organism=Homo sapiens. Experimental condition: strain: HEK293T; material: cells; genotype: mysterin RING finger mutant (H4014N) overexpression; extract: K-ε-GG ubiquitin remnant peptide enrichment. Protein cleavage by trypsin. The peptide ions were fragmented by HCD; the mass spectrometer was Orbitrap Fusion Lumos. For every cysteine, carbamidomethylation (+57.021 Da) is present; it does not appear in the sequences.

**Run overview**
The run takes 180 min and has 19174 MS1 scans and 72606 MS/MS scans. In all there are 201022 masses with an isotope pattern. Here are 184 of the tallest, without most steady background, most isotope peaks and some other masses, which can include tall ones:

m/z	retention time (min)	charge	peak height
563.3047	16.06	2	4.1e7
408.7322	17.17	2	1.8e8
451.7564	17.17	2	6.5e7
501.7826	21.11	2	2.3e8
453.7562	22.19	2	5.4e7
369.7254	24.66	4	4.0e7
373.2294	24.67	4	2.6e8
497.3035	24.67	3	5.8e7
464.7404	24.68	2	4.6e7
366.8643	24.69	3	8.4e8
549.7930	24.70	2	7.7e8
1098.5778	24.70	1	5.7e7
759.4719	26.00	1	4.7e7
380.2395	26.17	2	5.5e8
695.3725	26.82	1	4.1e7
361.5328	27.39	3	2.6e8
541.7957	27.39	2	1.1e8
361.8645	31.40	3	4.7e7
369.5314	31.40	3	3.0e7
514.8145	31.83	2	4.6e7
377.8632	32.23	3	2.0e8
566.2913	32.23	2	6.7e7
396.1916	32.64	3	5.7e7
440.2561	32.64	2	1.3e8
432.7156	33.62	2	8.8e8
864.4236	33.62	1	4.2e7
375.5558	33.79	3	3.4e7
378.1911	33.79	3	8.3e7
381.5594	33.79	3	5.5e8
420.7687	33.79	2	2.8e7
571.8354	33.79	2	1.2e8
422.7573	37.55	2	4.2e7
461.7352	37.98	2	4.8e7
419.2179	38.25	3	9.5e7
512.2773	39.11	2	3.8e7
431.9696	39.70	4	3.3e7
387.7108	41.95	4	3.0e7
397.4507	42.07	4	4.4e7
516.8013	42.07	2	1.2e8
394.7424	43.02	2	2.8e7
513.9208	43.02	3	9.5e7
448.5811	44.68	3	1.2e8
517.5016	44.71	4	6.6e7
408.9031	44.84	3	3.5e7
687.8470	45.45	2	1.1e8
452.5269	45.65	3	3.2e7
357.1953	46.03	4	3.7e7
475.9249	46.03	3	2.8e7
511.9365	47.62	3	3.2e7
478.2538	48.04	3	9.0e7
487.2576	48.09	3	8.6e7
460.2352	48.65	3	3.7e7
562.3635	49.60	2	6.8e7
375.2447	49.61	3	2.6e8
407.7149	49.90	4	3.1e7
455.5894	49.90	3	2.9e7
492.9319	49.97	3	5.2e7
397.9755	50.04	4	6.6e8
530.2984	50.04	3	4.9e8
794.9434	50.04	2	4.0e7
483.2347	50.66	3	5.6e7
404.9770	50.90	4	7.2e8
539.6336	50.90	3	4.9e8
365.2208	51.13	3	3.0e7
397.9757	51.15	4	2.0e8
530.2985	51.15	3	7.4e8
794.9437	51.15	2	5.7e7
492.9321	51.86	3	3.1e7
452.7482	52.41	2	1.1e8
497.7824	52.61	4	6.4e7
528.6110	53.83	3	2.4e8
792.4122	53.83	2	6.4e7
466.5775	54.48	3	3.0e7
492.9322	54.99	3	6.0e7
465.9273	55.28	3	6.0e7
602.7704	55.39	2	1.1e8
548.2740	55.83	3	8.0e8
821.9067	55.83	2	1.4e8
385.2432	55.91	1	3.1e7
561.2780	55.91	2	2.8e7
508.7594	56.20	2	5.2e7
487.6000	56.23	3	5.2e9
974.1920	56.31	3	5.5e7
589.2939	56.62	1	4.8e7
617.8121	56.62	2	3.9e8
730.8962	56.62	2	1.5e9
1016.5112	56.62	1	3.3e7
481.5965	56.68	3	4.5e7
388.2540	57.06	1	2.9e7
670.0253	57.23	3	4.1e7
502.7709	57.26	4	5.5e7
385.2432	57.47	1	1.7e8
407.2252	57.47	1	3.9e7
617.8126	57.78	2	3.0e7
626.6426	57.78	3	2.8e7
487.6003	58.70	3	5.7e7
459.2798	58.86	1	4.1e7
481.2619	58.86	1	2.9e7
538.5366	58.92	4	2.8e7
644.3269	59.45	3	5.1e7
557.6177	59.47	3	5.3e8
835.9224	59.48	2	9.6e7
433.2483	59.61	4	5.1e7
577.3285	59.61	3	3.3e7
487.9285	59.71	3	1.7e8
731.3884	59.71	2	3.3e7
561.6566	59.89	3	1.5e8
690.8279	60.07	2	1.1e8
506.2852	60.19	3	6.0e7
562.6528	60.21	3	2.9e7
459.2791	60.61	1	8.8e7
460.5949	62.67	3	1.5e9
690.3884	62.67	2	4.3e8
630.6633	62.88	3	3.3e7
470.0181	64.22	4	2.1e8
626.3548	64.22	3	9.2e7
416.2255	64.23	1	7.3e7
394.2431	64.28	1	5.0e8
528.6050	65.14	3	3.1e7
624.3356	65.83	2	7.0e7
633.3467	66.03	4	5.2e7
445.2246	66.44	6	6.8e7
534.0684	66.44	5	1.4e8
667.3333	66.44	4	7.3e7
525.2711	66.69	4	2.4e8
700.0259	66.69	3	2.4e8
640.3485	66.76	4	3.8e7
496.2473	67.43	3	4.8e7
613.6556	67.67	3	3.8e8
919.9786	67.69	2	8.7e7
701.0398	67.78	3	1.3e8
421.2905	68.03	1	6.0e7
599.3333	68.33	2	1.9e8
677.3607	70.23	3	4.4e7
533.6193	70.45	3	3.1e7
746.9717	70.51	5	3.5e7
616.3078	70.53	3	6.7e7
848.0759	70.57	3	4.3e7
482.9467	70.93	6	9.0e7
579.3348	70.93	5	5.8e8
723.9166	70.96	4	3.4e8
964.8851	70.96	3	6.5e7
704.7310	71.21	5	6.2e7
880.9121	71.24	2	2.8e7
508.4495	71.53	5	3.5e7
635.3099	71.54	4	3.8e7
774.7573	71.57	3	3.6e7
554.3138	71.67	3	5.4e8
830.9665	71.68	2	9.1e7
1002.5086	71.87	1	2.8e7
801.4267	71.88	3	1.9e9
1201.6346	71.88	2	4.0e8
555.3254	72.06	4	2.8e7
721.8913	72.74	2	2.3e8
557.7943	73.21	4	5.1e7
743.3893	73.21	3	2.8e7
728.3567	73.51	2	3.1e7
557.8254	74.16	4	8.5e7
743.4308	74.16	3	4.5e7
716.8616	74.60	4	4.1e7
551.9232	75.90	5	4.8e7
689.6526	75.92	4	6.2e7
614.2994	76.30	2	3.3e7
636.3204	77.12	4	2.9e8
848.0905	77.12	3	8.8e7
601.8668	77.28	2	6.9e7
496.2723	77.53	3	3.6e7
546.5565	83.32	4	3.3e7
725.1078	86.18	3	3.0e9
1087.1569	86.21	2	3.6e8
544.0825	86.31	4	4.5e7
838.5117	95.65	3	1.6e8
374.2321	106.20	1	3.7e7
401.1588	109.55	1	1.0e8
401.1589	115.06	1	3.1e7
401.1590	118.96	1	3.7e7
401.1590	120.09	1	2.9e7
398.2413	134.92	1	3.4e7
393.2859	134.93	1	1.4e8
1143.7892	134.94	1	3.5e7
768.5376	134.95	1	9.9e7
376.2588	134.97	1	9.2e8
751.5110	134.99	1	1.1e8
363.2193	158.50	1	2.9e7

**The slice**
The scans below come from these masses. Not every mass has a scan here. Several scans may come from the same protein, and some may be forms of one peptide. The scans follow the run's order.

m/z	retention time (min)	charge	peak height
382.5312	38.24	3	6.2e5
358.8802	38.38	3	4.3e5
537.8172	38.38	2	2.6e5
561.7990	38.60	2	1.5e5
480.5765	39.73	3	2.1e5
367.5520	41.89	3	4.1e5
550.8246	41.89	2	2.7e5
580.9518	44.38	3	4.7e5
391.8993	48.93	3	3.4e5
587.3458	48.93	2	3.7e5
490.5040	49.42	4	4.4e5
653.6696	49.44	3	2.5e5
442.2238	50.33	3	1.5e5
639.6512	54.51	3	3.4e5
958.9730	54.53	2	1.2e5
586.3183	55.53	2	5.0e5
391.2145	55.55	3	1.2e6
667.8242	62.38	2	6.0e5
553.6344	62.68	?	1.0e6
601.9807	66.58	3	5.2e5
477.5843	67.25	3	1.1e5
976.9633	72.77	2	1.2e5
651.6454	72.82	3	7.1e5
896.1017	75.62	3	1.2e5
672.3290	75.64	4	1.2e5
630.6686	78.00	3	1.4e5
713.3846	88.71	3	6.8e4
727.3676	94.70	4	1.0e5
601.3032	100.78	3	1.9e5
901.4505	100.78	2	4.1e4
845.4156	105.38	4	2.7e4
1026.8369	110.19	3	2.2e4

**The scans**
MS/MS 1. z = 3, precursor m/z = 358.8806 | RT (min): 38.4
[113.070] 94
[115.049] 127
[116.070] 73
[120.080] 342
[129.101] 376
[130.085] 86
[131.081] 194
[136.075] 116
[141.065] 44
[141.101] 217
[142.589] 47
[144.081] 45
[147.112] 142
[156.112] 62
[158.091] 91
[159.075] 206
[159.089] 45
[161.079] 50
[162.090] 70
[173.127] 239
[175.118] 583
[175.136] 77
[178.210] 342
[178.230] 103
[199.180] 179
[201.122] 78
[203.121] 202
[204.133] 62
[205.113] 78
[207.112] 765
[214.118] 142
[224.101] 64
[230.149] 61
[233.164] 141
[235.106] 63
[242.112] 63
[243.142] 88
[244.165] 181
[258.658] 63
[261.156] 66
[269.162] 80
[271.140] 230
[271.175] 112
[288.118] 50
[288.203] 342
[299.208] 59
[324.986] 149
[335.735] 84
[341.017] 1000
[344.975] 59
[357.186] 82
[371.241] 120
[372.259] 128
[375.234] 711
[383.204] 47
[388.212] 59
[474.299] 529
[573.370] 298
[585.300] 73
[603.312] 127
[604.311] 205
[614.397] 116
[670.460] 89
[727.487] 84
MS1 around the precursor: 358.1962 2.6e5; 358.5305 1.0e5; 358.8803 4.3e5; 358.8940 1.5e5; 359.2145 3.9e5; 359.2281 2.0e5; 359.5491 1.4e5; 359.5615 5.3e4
Best hit: GTTK(+114.04)VVSIR - firm
From: Zinc finger MYM-type protein 3 (ZMYM3, Q14202)
Annotated peaks: 375.234: y3 | 175.118: y1 | 474.299: y4 | 288.203: y2 | 573.370: y5 | 159.075: b2 | 131.081: a2 | 271.175: y2-NH3 | 158.091: y1-NH3 | 242.112: b3-H2O | 141.065: b2-H2O

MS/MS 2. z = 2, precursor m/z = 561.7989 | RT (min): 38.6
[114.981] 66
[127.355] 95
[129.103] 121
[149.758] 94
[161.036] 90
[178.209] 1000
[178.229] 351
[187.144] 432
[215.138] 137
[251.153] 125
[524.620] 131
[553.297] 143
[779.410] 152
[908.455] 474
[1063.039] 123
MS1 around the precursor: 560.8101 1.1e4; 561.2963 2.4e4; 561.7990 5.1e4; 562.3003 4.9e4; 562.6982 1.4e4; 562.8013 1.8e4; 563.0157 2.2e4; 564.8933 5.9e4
Best hit: TLENTK(+114.04)FR - fair
From: Selenocysteine-specific elongation factor (EEFSEC, P57772), if the peptide is right
Annotated peaks: 908.455: y6 | 187.144: a2 | 779.410: y5 | 215.138: b2

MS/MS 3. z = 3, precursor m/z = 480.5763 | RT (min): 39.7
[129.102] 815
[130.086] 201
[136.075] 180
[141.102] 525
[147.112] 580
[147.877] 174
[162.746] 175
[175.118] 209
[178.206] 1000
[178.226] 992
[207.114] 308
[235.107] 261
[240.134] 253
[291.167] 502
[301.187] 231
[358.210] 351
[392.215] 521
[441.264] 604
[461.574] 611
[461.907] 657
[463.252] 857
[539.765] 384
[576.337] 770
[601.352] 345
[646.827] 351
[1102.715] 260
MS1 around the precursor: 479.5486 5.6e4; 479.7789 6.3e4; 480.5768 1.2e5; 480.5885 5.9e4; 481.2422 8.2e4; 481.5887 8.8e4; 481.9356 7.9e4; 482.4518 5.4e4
Best hit: FSNDGTK(+114.04)LATGSK - firm
From: WD repeat-containing protein 26 (WDR26, Q9H7D7)
Annotated peaks: 463.252: y5 | 129.102: y1-H2O | 576.337: y6 | 147.112: y1 | 392.215: y4 | 291.167: y3 | 646.827: y12(2+) | 207.114: a2 | 235.107: b2 | 130.086: y1-NH3

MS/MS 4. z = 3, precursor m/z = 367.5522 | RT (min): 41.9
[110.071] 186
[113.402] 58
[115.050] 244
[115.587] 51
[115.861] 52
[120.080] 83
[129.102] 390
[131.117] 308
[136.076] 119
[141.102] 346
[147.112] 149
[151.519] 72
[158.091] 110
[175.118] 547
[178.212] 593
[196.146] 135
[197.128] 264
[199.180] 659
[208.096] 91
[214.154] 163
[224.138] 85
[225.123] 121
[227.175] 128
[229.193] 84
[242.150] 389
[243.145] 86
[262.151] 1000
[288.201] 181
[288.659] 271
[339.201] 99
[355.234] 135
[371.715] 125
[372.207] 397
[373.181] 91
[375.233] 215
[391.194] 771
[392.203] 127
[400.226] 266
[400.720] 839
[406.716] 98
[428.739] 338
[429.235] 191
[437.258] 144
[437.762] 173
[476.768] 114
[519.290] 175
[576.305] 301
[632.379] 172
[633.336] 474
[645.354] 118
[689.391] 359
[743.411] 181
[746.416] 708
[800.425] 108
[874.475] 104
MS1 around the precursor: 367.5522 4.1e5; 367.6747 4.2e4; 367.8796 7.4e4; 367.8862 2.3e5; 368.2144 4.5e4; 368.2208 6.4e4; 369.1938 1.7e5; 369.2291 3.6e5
Best hit: ILQLK(+114.04)ESR - firm
From: Splicing factor 3B subunit 2 (SF3B2, Q13435)
Annotated peaks: 262.151: y2 | 391.194: y3 | 746.416: y5 | 199.180: a2 | 175.118: y1 | 633.336: y4 | 428.739: y6-H2O(2+) | 355.234: b3 | 227.175: b2 | 158.091: y1-NH3 | 874.475: y6 | 373.181: y3-H2O

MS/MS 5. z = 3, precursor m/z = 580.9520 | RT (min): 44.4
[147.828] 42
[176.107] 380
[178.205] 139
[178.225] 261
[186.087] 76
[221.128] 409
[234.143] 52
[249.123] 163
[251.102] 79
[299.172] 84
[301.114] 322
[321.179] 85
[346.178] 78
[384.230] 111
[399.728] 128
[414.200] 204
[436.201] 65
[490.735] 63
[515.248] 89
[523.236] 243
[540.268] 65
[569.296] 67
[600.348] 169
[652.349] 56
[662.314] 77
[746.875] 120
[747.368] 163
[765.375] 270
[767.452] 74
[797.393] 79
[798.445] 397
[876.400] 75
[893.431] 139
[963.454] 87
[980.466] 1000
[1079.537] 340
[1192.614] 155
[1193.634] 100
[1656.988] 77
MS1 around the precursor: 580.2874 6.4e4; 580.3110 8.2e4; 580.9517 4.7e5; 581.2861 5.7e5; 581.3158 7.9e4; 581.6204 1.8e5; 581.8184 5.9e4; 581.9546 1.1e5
Best hit: FTDGQLVSQK(+114.04)SDSSK - firm
From: Egl nine homolog 1 (EGLN1, Q9GZT9)
Annotated peaks: 980.466: y8 | 221.128: a2 | 1079.537: y9 | 301.114: int. DGQ | 765.375: y6 | 523.236: y5 | 414.200: int. DGQL | 249.123: b2 | 747.368: y6-H2O | 1192.614: y10 | 893.431: y7 | 746.875: y13(2+) | 321.179: y3 | 299.172: int. GQL | 797.393: y14(2+) | 662.314: b6 | 186.087: int. GQ | 876.400: y7-NH3 | 436.201: y4 | 540.268: y9(2+) | 490.735: y8(2+) | 234.143: y2

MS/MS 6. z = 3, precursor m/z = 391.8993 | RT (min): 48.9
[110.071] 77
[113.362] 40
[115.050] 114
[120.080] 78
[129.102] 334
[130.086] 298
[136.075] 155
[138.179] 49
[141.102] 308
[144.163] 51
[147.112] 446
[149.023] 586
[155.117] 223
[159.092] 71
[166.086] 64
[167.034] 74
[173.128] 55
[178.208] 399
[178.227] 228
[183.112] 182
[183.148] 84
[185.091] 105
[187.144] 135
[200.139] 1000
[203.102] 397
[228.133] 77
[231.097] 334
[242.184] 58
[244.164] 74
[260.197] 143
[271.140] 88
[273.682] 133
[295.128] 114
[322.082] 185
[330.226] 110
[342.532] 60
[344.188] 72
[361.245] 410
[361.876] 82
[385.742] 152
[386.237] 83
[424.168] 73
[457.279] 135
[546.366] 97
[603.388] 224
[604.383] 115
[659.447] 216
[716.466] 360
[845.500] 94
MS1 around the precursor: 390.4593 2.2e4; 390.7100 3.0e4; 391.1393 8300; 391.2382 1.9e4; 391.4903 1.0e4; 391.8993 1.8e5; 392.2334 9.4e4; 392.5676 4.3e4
Best hit: NITELK(+114.04)TLK - firm
From: Replication factor C subunit 5 (RFC5, P40937)
Annotated peaks: 200.139: a2 | 147.112: y1 | 361.245: y3 | 716.466: y5 | 129.102: y1-H2O | 130.086: y1-NH3 | 603.388: y4 | 260.197: y2 | 457.279: int. LK(+114.04)T | 845.500: y6 | 228.133: b2 | 242.184: y2-H2O

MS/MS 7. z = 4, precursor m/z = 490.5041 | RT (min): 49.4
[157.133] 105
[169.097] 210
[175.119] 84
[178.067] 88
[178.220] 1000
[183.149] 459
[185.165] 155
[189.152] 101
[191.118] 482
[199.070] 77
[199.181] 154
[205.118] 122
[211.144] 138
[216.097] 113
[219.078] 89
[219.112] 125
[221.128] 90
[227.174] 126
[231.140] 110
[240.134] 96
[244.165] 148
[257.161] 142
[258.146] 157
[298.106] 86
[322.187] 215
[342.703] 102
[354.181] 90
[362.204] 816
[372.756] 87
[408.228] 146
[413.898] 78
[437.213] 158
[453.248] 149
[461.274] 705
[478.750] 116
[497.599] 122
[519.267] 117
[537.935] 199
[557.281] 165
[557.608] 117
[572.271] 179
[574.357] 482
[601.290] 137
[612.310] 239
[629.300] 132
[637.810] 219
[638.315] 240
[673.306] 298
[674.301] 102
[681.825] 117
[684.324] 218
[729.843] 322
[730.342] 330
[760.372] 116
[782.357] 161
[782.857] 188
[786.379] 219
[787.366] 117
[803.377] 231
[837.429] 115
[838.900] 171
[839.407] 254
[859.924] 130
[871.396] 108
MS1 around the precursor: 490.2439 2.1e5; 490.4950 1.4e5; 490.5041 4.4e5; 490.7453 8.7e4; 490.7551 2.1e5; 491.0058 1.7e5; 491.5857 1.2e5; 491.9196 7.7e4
Best hit: ALHDTGK(+114.04)FTDGQLVSQK - good
From: Egl nine homolog 1 (EGLN1, Q9GZT9)
Annotated peaks: 362.204: y3 | 461.274: y4 | 574.357: y5 | 684.324: b12-H2O(2+) | 322.187: b3 | 437.213: b4 | 258.146: y2-NH3 | 257.161: y2-H2O | 629.300: b11(2+) | 219.112: b4(2+) | 837.429: b7 | 231.140: y4(2+) | 157.133: a2 | 342.703: y6-H2O(2+)

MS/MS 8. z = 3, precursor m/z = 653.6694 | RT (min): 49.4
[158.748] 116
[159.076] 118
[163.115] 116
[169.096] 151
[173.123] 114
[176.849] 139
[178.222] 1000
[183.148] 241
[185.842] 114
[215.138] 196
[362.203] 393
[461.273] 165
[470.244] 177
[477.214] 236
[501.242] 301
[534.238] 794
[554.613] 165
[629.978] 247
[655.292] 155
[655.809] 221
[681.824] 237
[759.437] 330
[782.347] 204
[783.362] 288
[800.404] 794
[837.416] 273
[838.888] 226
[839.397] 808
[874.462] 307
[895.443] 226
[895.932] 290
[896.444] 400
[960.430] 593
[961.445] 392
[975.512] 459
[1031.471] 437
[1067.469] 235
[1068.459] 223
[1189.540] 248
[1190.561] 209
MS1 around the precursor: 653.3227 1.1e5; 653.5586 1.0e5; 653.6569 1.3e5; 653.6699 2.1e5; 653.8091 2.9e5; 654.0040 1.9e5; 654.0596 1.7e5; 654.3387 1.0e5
Same neutral mass as scan 7, in a different charge state and at about the same time. The peaks in common include scan 7's b7, y3 and y4.
Best hit: ALHDTGK(+114.04)FTDGQLVSQK - good
From: Egl nine homolog 1 (EGLN1, Q9GZT9)
Annotated peaks: 975.512: y9 | 362.203: y3 | 759.437: y7 | 874.462: y8 | 837.416: b7 | 461.273: y4

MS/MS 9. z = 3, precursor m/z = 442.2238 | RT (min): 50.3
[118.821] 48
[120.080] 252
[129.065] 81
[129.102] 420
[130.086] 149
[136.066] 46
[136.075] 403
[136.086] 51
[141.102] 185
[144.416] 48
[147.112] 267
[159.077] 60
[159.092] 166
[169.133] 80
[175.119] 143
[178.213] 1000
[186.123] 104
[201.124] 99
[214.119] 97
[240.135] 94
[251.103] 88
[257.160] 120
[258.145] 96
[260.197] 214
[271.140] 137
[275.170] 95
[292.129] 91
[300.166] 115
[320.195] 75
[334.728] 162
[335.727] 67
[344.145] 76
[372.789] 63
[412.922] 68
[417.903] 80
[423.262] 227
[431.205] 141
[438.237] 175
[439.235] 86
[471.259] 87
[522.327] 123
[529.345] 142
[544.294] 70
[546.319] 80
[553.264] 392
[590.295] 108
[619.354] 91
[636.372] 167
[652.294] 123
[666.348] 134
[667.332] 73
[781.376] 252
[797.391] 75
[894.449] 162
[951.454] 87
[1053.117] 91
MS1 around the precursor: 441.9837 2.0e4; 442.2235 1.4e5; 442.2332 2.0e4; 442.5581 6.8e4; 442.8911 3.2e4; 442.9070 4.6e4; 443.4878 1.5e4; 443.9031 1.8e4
Best hit: MGK(+114.04)IDIDYQK - firm
From: Splicing factor 3B subunit 2 (SF3B2, Q13435)
Annotated peaks: 129.102: y1-H2O | 136.075: imm. Y | 553.264: y4 | 147.112: y1 | 781.376: y6 | 438.237: y3 | 894.449: y7 | 130.086: y1-NH3 | 431.205: b3 | 666.348: y5 | 257.160: y2-H2O | 258.145: y2-NH3 | 275.170: y2 | 471.259: int. K(+114.04)ID | 344.145: int. DID | 544.294: b4

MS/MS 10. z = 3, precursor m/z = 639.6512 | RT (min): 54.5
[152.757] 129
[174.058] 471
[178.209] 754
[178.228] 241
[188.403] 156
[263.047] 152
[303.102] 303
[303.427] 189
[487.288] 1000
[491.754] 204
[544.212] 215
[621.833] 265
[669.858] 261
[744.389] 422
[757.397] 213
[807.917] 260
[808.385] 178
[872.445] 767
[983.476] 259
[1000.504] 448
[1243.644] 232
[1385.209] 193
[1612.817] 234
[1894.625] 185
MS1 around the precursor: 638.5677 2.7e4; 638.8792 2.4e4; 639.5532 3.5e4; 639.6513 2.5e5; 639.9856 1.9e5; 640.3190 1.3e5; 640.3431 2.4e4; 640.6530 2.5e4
Best hit: (+42.01)-METSALK(+114.04)QQEQPAATK - firm
From: Replication factor C subunit 5 (RFC5, P40937)
Annotated peaks: 487.288: y5 | 872.445: y8 | 174.058: b1 | 1000.504: y9 | 744.389: y7 | 303.102: b2 | 621.833: y10(2+) | 669.858: y11-NH3(2+) | 807.917: y14(2+) | 983.476: y9-NH3 | 544.212: b5-H2O | 757.397: y13(2+) | 491.754: y9-H2O(2+)

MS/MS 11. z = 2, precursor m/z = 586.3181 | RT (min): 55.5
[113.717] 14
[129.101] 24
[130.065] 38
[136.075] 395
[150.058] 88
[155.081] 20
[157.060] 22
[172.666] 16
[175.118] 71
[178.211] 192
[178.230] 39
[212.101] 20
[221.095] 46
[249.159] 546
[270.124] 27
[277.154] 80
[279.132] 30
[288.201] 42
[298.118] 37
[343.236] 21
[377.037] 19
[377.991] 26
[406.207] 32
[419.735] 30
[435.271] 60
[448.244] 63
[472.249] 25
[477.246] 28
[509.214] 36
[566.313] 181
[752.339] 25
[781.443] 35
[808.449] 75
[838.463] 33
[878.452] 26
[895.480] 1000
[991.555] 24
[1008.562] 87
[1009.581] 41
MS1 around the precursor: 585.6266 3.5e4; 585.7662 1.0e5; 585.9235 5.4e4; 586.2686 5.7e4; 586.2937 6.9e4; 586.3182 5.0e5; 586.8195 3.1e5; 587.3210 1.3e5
Best hit: YISK(+114.04)MFLR - firm
From: Small nuclear ribonucleoprotein Sm D2 (SNRPD2, P62316)
Annotated peaks: 895.480: y6 | 249.159: a2 | 136.075: imm. Y | 566.313: y4 | 1008.562: y7 | 277.154: b2 | 808.449: y5 | 175.118: y1 | 448.244: y6(2+) | 435.271: y3 | 288.201: y2 | 878.452: y6-NH3

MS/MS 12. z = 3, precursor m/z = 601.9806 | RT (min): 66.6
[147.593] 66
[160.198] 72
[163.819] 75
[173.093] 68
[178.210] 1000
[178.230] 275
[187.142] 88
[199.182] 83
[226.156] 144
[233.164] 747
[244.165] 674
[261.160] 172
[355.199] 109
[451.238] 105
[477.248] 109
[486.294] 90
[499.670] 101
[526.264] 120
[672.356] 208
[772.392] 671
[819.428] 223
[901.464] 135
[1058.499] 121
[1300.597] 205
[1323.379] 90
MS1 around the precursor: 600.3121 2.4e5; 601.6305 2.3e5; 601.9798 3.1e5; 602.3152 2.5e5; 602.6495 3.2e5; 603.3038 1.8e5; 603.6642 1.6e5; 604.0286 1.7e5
Best hit: IFPEGK(+114.04)AQFADIEPK - good
From: Egl nine homolog 1 (EGLN1, Q9GZT9)
Annotated peaks: 233.164: a2 | 244.165: y2 | 772.392: y13(2+) | 819.428: y7 | 672.356: y6 | 261.160: b2 | 226.156: y2-H2O | 526.264: b5-H2O | 355.199: y3-H2O | 486.294: y4

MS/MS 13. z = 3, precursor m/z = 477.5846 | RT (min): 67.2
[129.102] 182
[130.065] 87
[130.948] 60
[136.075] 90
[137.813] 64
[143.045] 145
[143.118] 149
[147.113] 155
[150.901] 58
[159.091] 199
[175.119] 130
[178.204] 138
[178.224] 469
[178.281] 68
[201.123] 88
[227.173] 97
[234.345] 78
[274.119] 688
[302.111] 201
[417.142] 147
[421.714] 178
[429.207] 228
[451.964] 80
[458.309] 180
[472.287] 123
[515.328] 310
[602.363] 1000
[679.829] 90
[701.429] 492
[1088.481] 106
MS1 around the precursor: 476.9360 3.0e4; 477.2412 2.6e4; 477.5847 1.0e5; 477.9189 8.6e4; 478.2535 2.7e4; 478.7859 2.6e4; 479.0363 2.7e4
Best hit: DWDAK(+114.04)VSGGILR - firm
From: Egl nine homolog 1 (EGLN1, Q9GZT9)
Annotated peaks: 602.363: y6 | 274.119: a2 | 701.429: y7 | 515.328: y5 | 429.207: int. DAK(+114.04) | 302.111: b2 | 159.091: imm. W | 458.309: y4 | 417.142: b3 | 175.119: y1 | 472.287: y8(2+) | 227.173: int. IL

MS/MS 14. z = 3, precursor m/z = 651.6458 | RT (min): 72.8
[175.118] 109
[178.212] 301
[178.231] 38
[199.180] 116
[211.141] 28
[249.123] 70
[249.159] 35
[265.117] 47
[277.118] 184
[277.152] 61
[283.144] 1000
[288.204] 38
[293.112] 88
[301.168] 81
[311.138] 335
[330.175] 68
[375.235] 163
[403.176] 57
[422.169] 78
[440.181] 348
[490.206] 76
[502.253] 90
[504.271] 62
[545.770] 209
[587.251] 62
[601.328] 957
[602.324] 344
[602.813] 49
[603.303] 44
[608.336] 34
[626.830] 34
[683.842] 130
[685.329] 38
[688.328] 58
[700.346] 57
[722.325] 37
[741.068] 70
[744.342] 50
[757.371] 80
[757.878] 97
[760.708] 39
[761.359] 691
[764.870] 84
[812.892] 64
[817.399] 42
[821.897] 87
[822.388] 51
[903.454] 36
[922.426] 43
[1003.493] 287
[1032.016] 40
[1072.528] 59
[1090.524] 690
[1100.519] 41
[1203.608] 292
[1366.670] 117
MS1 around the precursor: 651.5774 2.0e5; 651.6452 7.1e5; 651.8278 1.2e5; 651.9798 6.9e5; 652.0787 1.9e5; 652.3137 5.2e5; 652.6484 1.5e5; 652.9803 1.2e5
Best hit: FYEFYLSK(+114.04)CPESLR - firm
From: Zinc finger MYM-type protein 3 (ZMYM3, Q14202)
Annotated peaks: 283.144: a2 | 601.328: y5 | 761.359: y6 | 1090.524: y8 | 440.181: b3 | 311.138: b2 | 1203.608: y9 | 1003.493: y7 | 545.770: y8(2+) | 277.118: int. EF | 375.235: y3 | 683.842: y10(2+) | 1366.670: y10 | 175.118: y1 | 757.878: y11(2+) iso1 | 502.253: y7(2+) | 293.112: int. YE | 821.897: y12(2+) | 301.168: y5(2+) | 757.371: y11(2+) | 422.169: b3-H2O | 490.206: int. SK(+114.04)C | 249.123: int. EF-CO | 330.175: int. SK(+114.04) | 812.892: y12-H2O(2+) | 587.251: b4 | 504.271: y4 | 277.152: int. YL | 1072.528: y8-H2O | 403.176: int. K(+114.04)C | 744.342: y6-NH3 | 265.117: int. YE-CO | 288.204: y2 | 249.159: int. YL-CO

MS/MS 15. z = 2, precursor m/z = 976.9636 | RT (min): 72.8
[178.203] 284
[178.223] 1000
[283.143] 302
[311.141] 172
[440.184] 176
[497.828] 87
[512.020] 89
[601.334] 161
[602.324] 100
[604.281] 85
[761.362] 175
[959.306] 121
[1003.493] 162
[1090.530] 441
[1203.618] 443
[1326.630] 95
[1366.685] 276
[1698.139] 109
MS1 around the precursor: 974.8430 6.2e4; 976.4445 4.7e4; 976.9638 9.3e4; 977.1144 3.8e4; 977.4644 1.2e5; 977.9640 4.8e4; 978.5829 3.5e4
The same neutral mass as scan 14, at another charge and at about the same time. The peaks in common include that scan's b2, b3, y5, y6, y7, y8, y9 and y10.
Best hit: FYEFYLSK(+114.04)CPESLR - firm
From: Zinc finger MYM-type protein 3 (ZMYM3, Q14202)
Annotated peaks: 1203.618: y9 | 1090.530: y8 | 283.143: a2 | 1366.685: y10 | 440.184: b3 | 761.362: y6 | 311.141: b2 | 1003.493: y7 | 601.334: y5

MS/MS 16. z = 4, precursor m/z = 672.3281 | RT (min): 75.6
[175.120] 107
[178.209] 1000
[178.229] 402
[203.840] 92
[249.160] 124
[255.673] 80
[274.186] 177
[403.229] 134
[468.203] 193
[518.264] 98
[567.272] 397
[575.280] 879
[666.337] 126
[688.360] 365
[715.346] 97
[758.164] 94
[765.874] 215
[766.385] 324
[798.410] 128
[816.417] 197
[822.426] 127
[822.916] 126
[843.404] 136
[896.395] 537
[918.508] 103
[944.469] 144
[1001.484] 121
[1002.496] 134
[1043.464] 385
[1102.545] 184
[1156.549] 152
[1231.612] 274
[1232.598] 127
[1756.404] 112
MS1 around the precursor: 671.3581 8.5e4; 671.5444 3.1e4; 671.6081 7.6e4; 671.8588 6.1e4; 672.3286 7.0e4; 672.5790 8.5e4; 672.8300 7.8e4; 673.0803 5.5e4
Best hit: HGICVVDDFLGK(+114.04)ETGQQIGDEVR - firm
From: Egl nine homolog 1 (EGLN1, Q9GZT9)
Annotated peaks: 575.280: y5 | 896.395: b8 | 567.272: b5 | 1043.464: b9 | 688.360: y6 | 1231.612: y11 | 765.874: y13(2+) | 816.417: y7 | 468.203: b4 | 1102.545: y10 | 274.186: y2 | 1156.549: b10 | 944.469: y8 | 843.404: b14(2+) | 1002.496: y9 iso1 | 403.229: y3 | 798.410: y7-H2O | 822.426: y14(2+) | 666.337: b6 | 1001.484: y9 | 175.120: y1 | 518.264: y4

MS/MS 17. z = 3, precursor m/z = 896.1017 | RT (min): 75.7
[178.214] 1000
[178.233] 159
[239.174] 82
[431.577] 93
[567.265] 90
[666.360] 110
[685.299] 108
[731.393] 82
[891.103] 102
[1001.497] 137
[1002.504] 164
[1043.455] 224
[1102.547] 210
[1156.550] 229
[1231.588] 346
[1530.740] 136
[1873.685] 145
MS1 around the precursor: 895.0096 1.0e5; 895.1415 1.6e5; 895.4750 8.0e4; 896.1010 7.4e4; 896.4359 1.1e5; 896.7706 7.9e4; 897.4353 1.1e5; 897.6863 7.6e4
The same neutral mass as scan 16, at another charge and at about the same time. The peaks in common include that scan's b5, b9, b10, y9, y10 and y11.
Best hit: HGICVVDDFLGK(+114.04)ETGQQIGDEVR - good
From: Egl nine homolog 1 (EGLN1, Q9GZT9)
Annotated peaks: 1231.588: y11 | 1156.550: b10 | 1043.455: b9 | 1102.547: y10 | 1002.504: y9 iso1 | 1001.497: y9 | 1530.740: y13 | 567.265: b5

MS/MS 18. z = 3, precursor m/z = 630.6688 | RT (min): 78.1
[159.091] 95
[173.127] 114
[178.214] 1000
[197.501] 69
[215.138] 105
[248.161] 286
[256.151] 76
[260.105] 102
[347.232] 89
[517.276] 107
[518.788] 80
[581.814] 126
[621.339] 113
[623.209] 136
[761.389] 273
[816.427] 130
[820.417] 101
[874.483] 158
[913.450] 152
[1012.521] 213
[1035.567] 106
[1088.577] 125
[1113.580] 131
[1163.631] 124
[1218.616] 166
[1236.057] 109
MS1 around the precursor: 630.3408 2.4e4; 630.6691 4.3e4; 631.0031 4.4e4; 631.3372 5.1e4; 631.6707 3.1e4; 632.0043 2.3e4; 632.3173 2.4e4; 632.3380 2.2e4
Best hit: VCVSLLGTWIGK(+114.04)GTER - good
From: (E3-independent) E2 ubiquitin-conjugating enzyme (UBE2O, Q9C0C9)
Annotated peaks: 761.389: y6 | 1218.616: y10 | 874.483: y7 | 260.105: b2 | 159.091: imm. W

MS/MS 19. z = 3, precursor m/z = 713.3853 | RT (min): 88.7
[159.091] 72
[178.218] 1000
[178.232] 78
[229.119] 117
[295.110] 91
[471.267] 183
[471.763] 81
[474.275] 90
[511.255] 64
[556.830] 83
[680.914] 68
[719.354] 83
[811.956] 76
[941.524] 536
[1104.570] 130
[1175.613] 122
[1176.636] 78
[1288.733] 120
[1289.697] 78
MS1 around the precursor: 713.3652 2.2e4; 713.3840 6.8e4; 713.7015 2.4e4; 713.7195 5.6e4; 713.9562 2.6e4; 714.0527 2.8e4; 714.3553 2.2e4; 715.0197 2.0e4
Best hit: IDTLMYLLAYPQK(+114.04)PMVK - good
From: DNA-directed RNA polymerase III subunit RPC2 (POLR3B, Q9NW08)
Annotated peaks: 941.524: y7 | 471.267: y7(2+) | 1104.570: y8 | 1175.613: y9 | 1288.733: y10 | 229.119: b2 | 295.110: int. MY | 474.275: y4 | 719.354: b6-H2O

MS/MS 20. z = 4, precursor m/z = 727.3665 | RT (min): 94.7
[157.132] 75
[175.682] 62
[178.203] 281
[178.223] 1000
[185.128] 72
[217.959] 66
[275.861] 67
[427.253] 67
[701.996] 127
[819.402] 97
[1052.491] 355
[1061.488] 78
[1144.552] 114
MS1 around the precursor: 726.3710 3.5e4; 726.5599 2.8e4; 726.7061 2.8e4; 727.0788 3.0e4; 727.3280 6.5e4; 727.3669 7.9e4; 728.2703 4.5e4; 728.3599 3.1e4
Best hit: LALEYIVPCMNKHGICVVDDFLGK(+114.04) via the M+1 peak - speculative; alternatively LALEYIVPCMNK(+114.04)HGICVVDDFLGK via the M+1 peak - speculative
From: Egl nine homolog 1 (EGLN1, Q9GZT9), if the peptide is right
Annotated peaks (top candidate): 1052.491: y17(2+) | 701.996: y17(3+) | 157.132: a2 | 185.128: b2 | 427.253: b4

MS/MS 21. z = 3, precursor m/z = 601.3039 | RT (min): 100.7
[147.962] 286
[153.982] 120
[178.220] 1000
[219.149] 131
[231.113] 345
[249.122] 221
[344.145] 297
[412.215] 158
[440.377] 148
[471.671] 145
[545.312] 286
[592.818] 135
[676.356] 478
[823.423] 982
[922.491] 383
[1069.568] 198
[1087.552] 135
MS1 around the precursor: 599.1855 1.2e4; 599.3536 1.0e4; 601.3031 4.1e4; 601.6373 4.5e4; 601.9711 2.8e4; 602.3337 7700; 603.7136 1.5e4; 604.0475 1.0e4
Best hit: EFLDDLFVFMQK(+114.04)R - good
From: AT-rich interactive domain-containing protein 3B (ARID3B, Q8IVW6)
Annotated peaks: 823.423: y5 | 676.356: y4 | 922.491: y6 | 344.145: int. LDD | 545.312: y3 | 249.122: a2 | 1069.568: y7 | 412.215: y5(2+)

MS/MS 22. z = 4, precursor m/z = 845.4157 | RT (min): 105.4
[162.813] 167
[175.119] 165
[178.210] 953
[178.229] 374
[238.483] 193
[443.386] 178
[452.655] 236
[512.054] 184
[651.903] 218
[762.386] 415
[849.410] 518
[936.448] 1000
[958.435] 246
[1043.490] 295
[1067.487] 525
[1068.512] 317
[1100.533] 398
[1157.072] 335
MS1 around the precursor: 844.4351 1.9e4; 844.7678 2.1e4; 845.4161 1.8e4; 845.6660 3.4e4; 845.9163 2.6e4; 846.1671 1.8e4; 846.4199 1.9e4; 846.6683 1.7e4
Best hit: GDKITWIEGK(+114.04)EPGCETIGLLMSSMDDLIR - tentative; alternatively GDK(+114.04)ITWIEGKEPGCETIGLLMSSMDDLIR - speculative
From: Egl nine homolog 1 (EGLN1, Q9GZT9)
Annotated peaks (top candidate): 936.448: y8 | 1067.487: y9 | 849.410: y7 | 762.386: y6 | 1043.490: b18(2+) | 958.435: b16(2+) | 175.119: y1

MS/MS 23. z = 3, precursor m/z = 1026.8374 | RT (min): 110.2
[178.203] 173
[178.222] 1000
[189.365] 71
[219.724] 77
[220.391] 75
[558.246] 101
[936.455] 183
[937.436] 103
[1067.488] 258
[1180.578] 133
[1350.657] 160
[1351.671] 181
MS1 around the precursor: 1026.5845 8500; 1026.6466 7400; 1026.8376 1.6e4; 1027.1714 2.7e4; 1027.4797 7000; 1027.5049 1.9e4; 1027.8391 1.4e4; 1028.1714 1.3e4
Best hit: ITWIEGK(+114.04)EPGCETIGLLMSSMDDLIR - tentative
From: Egl nine homolog 1 (EGLN1, Q9GZT9), if the peptide is right
Annotated peaks: 1067.488: y9 | 936.455: y8 | 1351.671: y12 iso1 | 1350.657: y12 | 1180.578: y10

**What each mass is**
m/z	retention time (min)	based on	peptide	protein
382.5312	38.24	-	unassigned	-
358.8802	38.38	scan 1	GTTK(+114.04)VVSIR	ZMYM3
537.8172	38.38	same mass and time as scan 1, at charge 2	GTTK(+114.04)VVSIR	ZMYM3
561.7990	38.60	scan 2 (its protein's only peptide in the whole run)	TLENTK(+114.04)FR (uncertain)	EEFSEC, if the peptide is right (rests on one peptide)
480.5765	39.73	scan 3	FSNDGTK(+114.04)LATGSK	WDR26
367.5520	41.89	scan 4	ILQLK(+114.04)ESR	SF3B2
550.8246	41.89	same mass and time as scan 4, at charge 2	ILQLK(+114.04)ESR	SF3B2
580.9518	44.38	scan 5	FTDGQLVSQK(+114.04)SDSSK	EGLN1
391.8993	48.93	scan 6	NITELK(+114.04)TLK	RFC5
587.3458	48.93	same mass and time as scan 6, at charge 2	NITELK(+114.04)TLK	RFC5
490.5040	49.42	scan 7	ALHDTGK(+114.04)FTDGQLVSQK	EGLN1
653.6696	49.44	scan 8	ALHDTGK(+114.04)FTDGQLVSQK	EGLN1
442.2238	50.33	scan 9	MGK(+114.04)IDIDYQK	SF3B2
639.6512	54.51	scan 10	(+42.01)-METSALK(+114.04)QQEQPAATK	RFC5
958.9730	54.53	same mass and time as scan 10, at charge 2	(+42.01)-METSALK(+114.04)QQEQPAATK	RFC5
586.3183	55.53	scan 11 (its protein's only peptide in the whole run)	YISK(+114.04)MFLR	SNRPD2 (rests on one peptide)
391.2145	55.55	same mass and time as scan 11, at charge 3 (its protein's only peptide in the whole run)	YISK(+114.04)MFLR	SNRPD2 (rests on one peptide)
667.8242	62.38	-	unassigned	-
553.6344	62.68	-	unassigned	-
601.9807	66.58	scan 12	IFPEGK(+114.04)AQFADIEPK	EGLN1
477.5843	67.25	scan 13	DWDAK(+114.04)VSGGILR	EGLN1
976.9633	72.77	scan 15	FYEFYLSK(+114.04)CPESLR	ZMYM3
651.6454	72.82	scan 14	FYEFYLSK(+114.04)CPESLR	ZMYM3
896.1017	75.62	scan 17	HGICVVDDFLGK(+114.04)ETGQQIGDEVR	EGLN1
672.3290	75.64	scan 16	HGICVVDDFLGK(+114.04)ETGQQIGDEVR	EGLN1
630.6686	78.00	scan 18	VCVSLLGTWIGK(+114.04)GTER	UBE2O
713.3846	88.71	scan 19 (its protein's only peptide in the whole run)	IDTLMYLLAYPQK(+114.04)PMVK	POLR3B (rests on one peptide)
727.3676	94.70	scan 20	LALEYIVPCMNKHGICVVDDFLGK(+114.04) via the M+1 peak (only a guess)	EGLN1, if the peptide is right
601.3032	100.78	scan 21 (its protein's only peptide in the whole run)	EFLDDLFVFMQK(+114.04)R	ARID3B (rests on one peptide)
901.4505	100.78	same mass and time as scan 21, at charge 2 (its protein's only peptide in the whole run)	EFLDDLFVFMQK(+114.04)R	ARID3B (rests on one peptide)
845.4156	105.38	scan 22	GDKITWIEGK(+114.04)EPGCETIGLLMSSMDDLIR (site uncertain)	EGLN1
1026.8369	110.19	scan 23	ITWIEGK(+114.04)EPGCETIGLLMSSMDDLIR (uncertain)	EGLN1, if the peptide is right

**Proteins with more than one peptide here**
- Scans 1, 14 and 15: 2 peptides of Zinc finger MYM-type protein 3 (ZMYM3, Q14202). These scans cover residues 1248-1256 and 1299-1312 of its 1370 residues.
- Scans 4 and 9: 2 peptides of Splicing factor 3B subunit 2 (SF3B2, Q13435). These scans cover residues 276-283 and 561-570 of its 895 residues.
- Scans 5, 7, 8, 12, 13, 16, 17 and 22: 6 peptides of Egl nine homolog 1 (EGLN1, Q9GZT9). These scans cover residues 205-249, 253-281 and 333-359 of its 426 residues. Scans 20 and 23 may belong here too.
- Scans 6 and 10: 2 peptides of Replication factor C subunit 5 (RFC5, P40937). These scans cover residues 1-16 and 265-273 of its 340 residues.